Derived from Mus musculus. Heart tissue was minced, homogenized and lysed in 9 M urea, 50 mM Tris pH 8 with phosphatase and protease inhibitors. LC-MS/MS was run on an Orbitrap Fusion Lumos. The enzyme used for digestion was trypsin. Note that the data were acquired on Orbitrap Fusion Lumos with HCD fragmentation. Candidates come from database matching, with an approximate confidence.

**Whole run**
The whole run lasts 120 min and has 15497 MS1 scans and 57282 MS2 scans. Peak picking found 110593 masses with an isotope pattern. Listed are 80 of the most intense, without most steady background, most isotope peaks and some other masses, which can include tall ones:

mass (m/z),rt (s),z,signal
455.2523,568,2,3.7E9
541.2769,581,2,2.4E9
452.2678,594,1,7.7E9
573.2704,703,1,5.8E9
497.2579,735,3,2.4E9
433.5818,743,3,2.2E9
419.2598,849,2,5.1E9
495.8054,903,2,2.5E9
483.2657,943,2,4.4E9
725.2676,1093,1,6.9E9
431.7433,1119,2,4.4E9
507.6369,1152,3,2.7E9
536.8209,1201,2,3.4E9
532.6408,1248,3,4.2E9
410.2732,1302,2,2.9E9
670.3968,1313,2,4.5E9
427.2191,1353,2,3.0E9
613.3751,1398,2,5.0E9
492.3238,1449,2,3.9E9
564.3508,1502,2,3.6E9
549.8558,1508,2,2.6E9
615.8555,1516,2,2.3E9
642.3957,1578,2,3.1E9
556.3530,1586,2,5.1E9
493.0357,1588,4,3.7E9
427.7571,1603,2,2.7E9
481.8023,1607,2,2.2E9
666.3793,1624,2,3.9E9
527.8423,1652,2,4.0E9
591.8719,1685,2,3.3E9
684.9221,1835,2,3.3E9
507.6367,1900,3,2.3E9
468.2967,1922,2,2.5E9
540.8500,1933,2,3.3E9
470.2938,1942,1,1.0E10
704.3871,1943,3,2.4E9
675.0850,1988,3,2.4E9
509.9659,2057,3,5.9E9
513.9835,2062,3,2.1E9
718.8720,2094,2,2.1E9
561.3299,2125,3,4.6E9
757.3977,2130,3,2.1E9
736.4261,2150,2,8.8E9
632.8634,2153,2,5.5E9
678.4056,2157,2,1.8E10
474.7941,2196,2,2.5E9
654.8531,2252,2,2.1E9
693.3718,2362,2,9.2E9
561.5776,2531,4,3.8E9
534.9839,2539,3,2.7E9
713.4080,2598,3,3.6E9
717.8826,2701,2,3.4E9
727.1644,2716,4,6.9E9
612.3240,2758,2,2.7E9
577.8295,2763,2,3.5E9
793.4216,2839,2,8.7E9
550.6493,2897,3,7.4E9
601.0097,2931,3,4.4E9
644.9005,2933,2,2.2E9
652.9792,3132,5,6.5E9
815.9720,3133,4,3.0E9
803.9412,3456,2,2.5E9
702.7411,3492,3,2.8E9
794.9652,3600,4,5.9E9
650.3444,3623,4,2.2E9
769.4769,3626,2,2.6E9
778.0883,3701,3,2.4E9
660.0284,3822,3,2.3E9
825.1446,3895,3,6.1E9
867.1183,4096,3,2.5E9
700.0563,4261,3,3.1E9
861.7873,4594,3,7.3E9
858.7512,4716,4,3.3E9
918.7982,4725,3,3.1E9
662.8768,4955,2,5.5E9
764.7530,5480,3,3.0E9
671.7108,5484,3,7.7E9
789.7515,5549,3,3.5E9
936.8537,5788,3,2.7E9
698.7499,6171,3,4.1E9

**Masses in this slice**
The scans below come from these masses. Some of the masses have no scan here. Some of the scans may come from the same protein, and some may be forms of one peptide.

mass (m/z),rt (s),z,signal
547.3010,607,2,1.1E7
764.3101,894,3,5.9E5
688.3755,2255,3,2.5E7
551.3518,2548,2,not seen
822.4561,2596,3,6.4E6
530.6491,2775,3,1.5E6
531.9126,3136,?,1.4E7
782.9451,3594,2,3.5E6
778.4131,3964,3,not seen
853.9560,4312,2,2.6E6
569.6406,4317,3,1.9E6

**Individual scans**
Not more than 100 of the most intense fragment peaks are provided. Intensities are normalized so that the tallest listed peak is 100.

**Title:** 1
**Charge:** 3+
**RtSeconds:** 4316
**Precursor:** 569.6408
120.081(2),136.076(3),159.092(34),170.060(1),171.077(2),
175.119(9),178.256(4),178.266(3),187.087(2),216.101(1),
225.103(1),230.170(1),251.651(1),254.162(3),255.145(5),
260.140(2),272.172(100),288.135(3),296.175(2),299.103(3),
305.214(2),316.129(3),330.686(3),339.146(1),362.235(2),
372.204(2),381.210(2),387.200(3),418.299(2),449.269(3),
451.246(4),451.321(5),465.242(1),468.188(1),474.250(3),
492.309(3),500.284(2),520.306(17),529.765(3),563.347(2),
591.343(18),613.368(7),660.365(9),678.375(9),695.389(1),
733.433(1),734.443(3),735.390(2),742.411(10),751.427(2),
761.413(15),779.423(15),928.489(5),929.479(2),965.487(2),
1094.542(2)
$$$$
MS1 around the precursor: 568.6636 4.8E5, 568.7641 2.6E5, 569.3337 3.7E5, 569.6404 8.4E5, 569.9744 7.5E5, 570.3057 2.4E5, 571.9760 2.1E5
Suggested sequence: [+304.2071]-GSAASTWELLDPR - very strong
Peak labels:
immonium W 159.092
y1 175.119
y2-H2O 254.162
y2-NH3 255.145
internal-TW-CO 260.140
y2 272.172
internal-TW 288.135
intact tag 305.214
internal-WE 316.129
b1 362.235
y3 387.200
b2 449.269
a3 492.309
y4 500.284
b3 520.306
a4 563.347
b4 591.343
y5 613.368
b5-H2O 660.365
b5 678.375
y6 742.411
a6 751.427
b6-H2O 761.413
b6 779.423
y7 928.489
b8 1094.542

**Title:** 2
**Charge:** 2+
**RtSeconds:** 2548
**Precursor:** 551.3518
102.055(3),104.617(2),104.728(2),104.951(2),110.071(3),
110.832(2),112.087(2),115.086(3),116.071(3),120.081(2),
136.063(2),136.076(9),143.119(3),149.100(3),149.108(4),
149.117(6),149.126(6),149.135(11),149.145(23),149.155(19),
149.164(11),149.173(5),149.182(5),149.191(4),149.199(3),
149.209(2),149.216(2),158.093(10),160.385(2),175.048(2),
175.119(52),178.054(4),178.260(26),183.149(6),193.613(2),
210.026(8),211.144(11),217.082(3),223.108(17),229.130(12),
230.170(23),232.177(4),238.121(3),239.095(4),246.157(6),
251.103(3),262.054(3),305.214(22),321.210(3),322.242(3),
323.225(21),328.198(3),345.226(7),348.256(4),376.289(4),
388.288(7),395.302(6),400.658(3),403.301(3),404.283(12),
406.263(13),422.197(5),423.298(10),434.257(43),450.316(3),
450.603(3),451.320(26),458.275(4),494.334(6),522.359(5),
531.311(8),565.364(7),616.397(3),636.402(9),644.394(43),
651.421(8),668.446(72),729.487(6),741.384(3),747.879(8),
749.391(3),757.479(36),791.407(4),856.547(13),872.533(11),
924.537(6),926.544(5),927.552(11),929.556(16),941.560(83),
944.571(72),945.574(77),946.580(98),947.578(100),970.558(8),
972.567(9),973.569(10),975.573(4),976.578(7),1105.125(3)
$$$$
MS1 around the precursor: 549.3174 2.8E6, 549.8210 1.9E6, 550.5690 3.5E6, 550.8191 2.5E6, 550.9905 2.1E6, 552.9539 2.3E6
Suggested sequence: [+304.2071]-EPLIVAR - very strong
Peak labels:
immonium E 102.055
immonium R-NH3 112.087
y1-NH3 158.093
y1 175.119
y2-NH3 229.130
y2 246.157
intact tag 305.214
y3-NH3 328.198
y3 345.226
a1 406.263
internal-PLIV 423.298
b1 434.257
internal-PLIVA 494.334
b2 531.311
a3 616.397
b3 644.394
y6-NH3 651.421
y6 668.446
a4 729.487
b4 757.479
b5 856.547

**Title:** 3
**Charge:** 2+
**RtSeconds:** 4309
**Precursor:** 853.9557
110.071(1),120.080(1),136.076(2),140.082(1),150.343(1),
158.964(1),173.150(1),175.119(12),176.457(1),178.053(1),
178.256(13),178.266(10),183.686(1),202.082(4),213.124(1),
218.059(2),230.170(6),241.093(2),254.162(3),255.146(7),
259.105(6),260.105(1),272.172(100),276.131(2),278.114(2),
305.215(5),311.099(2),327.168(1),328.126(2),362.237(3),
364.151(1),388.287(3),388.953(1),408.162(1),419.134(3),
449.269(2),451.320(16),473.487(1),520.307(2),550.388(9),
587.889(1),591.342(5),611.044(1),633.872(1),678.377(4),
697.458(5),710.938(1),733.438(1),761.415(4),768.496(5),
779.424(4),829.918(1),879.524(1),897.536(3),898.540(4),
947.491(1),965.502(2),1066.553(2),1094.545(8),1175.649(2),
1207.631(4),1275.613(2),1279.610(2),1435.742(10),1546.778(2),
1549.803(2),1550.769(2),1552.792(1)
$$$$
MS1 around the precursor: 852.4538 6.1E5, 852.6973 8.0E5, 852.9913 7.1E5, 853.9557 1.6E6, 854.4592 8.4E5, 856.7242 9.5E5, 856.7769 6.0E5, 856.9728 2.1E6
Same neutral mass as scan 1, in a different charge state and at about the same time. The peaks in common include scan 1's b2, b3, b4, b5, b6, b8, y1 and y2.
Suggested sequence: [+304.2071]-GSAASTWELLDPR - very strong
Peak labels:
y1 175.119
y2-H2O 254.162
y2-NH3 255.146
y2 272.172
intact tag 305.215
b1 362.237
b2 449.269
b3 520.307
b4 591.342
b5 678.377
b6-H2O 761.415
b6 779.424
b7-H2O 947.491
b7 965.502
a8 1066.553
b8 1094.545
b9 1207.631
b11 1435.742

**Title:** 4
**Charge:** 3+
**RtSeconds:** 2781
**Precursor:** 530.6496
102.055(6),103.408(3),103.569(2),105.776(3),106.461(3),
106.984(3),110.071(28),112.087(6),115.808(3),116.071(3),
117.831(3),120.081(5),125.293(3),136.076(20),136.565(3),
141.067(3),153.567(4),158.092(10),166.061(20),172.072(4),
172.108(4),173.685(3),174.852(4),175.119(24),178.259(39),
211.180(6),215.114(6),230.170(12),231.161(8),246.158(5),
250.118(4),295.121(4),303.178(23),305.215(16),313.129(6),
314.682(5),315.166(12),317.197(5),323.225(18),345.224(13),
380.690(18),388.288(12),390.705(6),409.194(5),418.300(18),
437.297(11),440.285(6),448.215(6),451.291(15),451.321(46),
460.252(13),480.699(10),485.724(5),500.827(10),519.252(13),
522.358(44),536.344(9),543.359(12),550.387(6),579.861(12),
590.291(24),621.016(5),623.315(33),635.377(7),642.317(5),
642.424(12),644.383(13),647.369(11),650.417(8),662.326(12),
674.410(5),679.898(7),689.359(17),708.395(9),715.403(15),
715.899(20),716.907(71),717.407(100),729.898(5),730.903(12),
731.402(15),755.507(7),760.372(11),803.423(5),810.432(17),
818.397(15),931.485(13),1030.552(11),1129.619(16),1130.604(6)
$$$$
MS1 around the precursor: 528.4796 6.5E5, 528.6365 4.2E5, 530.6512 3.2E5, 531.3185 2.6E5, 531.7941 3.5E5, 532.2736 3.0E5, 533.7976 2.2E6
Suggested sequence: [+304.2071]-RVVLEVASEAGR - very strong
Peak labels:
immonium E 102.055
immonium R-NH3 112.087
y1-NH3 158.092
y1 175.119
y2-NH3 215.114
b1 2+ 231.161
y3 303.178
intact tag 305.215
b5 2+ 451.291
b6 2+ 500.827
y5 519.252
b7 2+ 536.344
b2-NH3 543.359
b8 2+ 579.861
y6 590.291
b9-H2O 2+ 635.377
b3-NH3 642.424
b9 2+ 644.383
b10 2+ 679.898
y7 689.359
b4-NH3 755.507
y8 818.397
y9 931.485
y10 1030.552
y11 1129.619

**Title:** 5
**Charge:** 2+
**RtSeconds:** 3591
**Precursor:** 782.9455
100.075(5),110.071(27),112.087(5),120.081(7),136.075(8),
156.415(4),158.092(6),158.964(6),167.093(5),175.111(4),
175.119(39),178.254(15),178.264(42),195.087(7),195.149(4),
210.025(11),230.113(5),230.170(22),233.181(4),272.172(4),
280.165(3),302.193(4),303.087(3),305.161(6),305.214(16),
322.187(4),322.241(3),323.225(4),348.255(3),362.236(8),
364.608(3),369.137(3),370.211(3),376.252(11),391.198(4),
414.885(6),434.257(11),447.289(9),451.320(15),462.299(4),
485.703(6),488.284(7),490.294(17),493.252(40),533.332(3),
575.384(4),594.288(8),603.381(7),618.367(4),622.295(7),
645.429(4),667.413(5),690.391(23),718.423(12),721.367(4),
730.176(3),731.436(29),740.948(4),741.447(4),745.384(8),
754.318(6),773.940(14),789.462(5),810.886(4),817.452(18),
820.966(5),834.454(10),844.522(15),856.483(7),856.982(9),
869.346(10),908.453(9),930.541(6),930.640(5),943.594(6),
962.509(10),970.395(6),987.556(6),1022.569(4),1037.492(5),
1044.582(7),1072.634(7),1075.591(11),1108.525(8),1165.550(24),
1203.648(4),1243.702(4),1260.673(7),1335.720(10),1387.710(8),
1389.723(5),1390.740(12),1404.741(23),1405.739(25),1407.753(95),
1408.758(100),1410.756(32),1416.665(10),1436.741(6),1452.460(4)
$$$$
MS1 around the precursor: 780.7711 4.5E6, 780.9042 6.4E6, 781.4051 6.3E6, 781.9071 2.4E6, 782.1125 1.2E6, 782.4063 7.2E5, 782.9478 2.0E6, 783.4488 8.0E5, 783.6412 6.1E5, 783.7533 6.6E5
Suggested sequence: [+304.2071]-GQLQLVEGNFR - very strong
Peak labels:
immonium R-NH3 112.087
immonium F 120.081
y1-NH3 158.092
y1 175.119
y2-NH3 305.161
intact tag 305.214
y2 322.187
b1 362.236
internal-QLQ 370.211
a2 462.299
b2 490.294
y4 493.252
a3 575.384
b3 603.381
y5 622.295
y6 721.367
b4 731.436
precursor-H2O 2+ 773.940
y7 834.454
b5 844.522
b6 943.594
y8 962.509
b7 1072.634
y9 1075.591
y10 1203.648
b9 1243.702

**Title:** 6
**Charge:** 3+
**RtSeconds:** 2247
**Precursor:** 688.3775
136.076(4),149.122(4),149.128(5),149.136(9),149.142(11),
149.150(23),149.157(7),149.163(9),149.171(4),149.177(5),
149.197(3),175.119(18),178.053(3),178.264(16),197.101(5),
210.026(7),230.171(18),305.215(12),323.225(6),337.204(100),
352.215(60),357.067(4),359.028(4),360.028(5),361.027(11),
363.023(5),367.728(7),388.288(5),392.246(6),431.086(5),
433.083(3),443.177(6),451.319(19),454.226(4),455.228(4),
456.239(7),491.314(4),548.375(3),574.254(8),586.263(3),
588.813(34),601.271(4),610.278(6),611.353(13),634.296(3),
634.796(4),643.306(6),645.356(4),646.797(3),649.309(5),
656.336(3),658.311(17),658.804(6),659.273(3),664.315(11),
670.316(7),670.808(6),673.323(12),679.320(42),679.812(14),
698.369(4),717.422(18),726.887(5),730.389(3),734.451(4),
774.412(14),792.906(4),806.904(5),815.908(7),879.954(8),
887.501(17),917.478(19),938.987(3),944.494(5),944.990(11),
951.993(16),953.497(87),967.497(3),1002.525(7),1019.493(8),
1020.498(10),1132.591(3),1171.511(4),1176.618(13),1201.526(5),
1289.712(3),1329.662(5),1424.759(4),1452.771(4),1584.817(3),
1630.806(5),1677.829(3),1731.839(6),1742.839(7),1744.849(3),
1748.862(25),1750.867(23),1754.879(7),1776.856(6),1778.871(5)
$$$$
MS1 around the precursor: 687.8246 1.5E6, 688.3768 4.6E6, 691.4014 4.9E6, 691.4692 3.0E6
Suggested sequence: [+304.2071]-SVSRPTEDLYC[+57.0215]K[+304.2071] - very strong
Peak labels:
immonium Y 136.076
intact tag 305.215
b4 2+ 367.728
b1 392.246
y1 451.319
b2 491.314
b8 2+ 588.813
y2 611.353
b9 2+ 645.356
y8-H2O 2+ 656.336
b4-NH3 717.422
b10 2+ 726.887
b4 734.451
y3 774.412
b11 2+ 806.904
y4 887.501
y5 1002.525
b8 1176.618
b9 1289.712
y8 1329.662
b10 1452.771

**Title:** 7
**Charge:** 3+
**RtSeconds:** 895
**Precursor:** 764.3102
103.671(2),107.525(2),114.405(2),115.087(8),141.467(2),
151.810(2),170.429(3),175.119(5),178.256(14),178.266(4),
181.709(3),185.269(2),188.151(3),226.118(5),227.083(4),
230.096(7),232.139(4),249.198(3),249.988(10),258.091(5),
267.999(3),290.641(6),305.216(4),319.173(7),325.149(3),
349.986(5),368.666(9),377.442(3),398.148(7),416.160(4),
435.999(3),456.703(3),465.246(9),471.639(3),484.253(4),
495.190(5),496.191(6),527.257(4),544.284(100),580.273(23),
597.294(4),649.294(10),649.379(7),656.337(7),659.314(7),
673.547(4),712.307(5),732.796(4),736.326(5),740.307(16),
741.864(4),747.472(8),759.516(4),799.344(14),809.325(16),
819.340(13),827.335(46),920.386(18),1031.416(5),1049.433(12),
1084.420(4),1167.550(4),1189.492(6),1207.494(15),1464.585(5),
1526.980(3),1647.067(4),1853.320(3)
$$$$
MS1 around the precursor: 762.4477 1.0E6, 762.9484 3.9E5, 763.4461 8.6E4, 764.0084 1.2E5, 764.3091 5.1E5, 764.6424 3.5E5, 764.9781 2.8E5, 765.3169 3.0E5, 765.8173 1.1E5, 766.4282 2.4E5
Suggested sequence: [+304.2071]-C[+57.0215]DC[+57.0215]SPC[+57.0215]GTETC[+57.0215]DPQSGR - very strong
Peak labels:
y1 175.119
internal-PQ 226.118
internal-PC[+57.0215]-CO 230.096
y2 232.139
internal-PC[+57.0215] 258.091
intact tag 305.216
y3 319.173
internal-PC[+57.0215]GT 416.160
b1 465.246
y5-NH3 527.257
y5 544.284
b2 580.273
y6 659.314
a3 712.307
y13 2+ 732.796
b3 740.307
a4 799.344
b4-H2O 809.325
y7 819.340
b4 827.335
y8 920.386
y9-H2O 1031.416
y9 1049.433
b6 1084.420
y11-H2O 1189.492
y11 1207.494
y13 1464.585

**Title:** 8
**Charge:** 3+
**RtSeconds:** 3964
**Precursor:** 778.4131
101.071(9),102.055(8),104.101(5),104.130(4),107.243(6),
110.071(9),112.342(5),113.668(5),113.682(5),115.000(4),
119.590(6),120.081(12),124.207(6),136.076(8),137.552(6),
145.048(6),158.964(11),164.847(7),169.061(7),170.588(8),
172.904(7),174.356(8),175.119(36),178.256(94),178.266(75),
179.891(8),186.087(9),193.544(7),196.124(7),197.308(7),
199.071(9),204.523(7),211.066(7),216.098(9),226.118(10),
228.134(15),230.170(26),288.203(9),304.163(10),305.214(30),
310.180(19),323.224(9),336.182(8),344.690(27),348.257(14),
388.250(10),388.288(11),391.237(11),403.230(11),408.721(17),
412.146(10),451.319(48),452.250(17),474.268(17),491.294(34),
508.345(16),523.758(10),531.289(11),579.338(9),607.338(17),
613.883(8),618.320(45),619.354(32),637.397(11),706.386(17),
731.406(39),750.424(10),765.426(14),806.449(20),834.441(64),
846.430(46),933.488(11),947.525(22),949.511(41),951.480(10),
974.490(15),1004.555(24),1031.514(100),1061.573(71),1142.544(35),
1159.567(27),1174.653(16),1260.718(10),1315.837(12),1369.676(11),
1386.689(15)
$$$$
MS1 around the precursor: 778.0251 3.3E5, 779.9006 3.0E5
Suggested sequence: [+304.2071]-WQSQLGGLQGQDLSQVER - very strong
Peak labels:
immonium Q 101.071
immonium E 102.055
y1 175.119
internal-QG 186.087
internal-QS 216.098
internal-QV 228.134
y2 304.163
intact tag 305.214
y3 403.230
b1 491.294
y4 531.289
y5 618.320
b2 619.354
b3 706.386
y6 731.406
a4 806.449
b4 834.441
y7 846.430
b5 947.525
y8 974.490
b6 1004.555
y9 1031.514
b7 1061.573
y10-NH3 1142.544
y10 1159.567
b8 1174.653
y13-NH3 1369.676
y13 1386.689

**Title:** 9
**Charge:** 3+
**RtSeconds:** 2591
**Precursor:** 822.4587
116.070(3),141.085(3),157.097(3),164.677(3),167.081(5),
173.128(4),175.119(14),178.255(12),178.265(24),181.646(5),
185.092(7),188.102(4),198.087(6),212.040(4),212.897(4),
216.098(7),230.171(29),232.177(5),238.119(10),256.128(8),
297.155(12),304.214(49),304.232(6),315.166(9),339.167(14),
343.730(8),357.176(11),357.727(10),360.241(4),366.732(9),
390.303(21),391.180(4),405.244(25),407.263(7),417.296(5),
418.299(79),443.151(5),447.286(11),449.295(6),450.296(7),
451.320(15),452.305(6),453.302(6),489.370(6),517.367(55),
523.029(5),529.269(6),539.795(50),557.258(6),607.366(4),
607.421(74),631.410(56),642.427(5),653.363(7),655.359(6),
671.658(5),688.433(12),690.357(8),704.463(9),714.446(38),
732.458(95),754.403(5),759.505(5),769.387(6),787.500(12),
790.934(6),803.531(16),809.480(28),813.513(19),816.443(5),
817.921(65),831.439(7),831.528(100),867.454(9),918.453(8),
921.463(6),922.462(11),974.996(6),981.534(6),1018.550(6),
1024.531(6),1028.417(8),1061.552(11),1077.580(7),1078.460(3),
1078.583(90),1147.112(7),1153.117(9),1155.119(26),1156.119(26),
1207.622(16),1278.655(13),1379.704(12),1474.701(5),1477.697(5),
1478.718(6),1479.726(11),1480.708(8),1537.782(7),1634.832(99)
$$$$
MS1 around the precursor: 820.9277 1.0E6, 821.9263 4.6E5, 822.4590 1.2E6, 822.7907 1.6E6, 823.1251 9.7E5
Suggested sequence: [+304.2071]-LVNTVPSATAEPGDSDK[+304.2071]R - very strong
Peak labels:
internal-PS-CO 157.097
internal-PS-H2O 167.081
y1 175.119
internal-PS 185.092
internal-NT-CO 188.102
internal-NT-H2O 198.087
internal-NT 216.098
internal-PSA-H2O 238.119
internal-PSA 256.128
internal-VNT-H2O 297.155
y2 2+ 304.214
internal-VNT 315.166
internal-PSAT 357.176
a1 390.303
y4 2+ 405.244
b1 418.299
a2 489.370
b2 517.367
y7 2+ 539.795
internal-PSATAE 557.258
y2 607.421
b3 631.410
y10 2+ 690.357
a4 704.463
b4-H2O 714.446
b4 732.458
y12 2+ 769.387
a5 803.531
y4 809.480
b5-H2O 813.513
y13 2+ 817.921
b5 831.528
y14 2+ 867.454
y16 2+ 974.996
y6 981.534
y17 2+ 1024.531
y7-NH3 1061.552
y7 1078.583
y8 1207.622
y9 1278.655
y10 1379.704
y12 1537.782
y13 1634.832

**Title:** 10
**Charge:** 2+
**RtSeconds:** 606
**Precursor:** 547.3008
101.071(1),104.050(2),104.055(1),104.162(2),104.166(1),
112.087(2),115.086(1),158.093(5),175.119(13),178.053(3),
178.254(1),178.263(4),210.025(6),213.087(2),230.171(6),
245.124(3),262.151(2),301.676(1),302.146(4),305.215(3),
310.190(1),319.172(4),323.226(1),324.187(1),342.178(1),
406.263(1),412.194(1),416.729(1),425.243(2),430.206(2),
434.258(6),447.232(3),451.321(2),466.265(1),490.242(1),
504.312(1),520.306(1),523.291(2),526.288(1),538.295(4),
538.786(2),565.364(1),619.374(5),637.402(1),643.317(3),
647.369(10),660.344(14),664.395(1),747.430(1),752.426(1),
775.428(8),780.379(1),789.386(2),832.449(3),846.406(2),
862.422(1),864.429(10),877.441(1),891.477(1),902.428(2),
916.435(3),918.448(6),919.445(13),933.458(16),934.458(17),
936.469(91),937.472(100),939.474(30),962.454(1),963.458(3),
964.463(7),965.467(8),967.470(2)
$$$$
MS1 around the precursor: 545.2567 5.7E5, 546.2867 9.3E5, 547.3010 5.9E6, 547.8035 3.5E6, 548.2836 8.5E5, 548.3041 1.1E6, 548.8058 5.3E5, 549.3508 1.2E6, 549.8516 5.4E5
Suggested sequence: [+304.2071]-ENVQGSR - very strong
Peak labels:
immonium Q 101.071
immonium R-NH3 112.087
y1-NH3 158.093
y1 175.119
y2-NH3 245.124
y2 262.151
y3-NH3 302.146
intact tag 305.215
y3 319.172
internal-NVQ 342.178
a1 406.263
y4-NH3 430.206
b1 434.258
y4 447.232
a2 520.306
precursor-H2O 2+ 538.295
precursor-NH3 2+ 538.786
a3 619.374
y6-NH3 643.317
b3 647.369
y6 660.344
a4 747.430
b4 775.428
b5 832.449

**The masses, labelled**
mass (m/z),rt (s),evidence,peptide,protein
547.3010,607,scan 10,[+304.2071]-ENVQGSR,Lama5
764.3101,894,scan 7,[+304.2071]-C[+57.0215]DC[+57.0215]SPC[+57.0215]GTETC[+57.0215]DPQSGR,Lama5
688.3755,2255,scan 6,[+304.2071]-SVSRPTEDLYC[+57.0215]K[+304.2071],Lama5
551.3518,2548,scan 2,[+304.2071]-EPLIVAR,Cars2
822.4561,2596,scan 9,[+304.2071]-LVNTVPSATAEPGDSDK[+304.2071]R,Cars2
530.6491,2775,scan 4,[+304.2071]-RVVLEVASEAGR,Lama5
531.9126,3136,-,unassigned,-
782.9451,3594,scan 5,[+304.2071]-GQLQLVEGNFR,Lama5
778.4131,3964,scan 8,[+304.2071]-WQSQLGGLQGQDLSQVER,Lama5
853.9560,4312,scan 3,[+304.2071]-GSAASTWELLDPR,Cars2
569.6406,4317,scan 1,[+304.2071]-GSAASTWELLDPR,Cars2

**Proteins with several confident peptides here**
- Scans 1, 2, 3 and 9: 3 peptides of Probable cysteine--tRNA ligase, mitochondrial (Cars2, Q8BYM8). These scans cover residues 48-54, 192-209 and 529-541 of its 551 residues.
- Scans 4, 5, 6, 7, 8 and 10: 6 peptides of Laminin subunit alpha-5 (Lama5, Q61001). These scans cover residues 77-88, 1605-1611, 1761-1771, 1811-1822, 2025-2041 and 2662-2679 of its 3718 residues.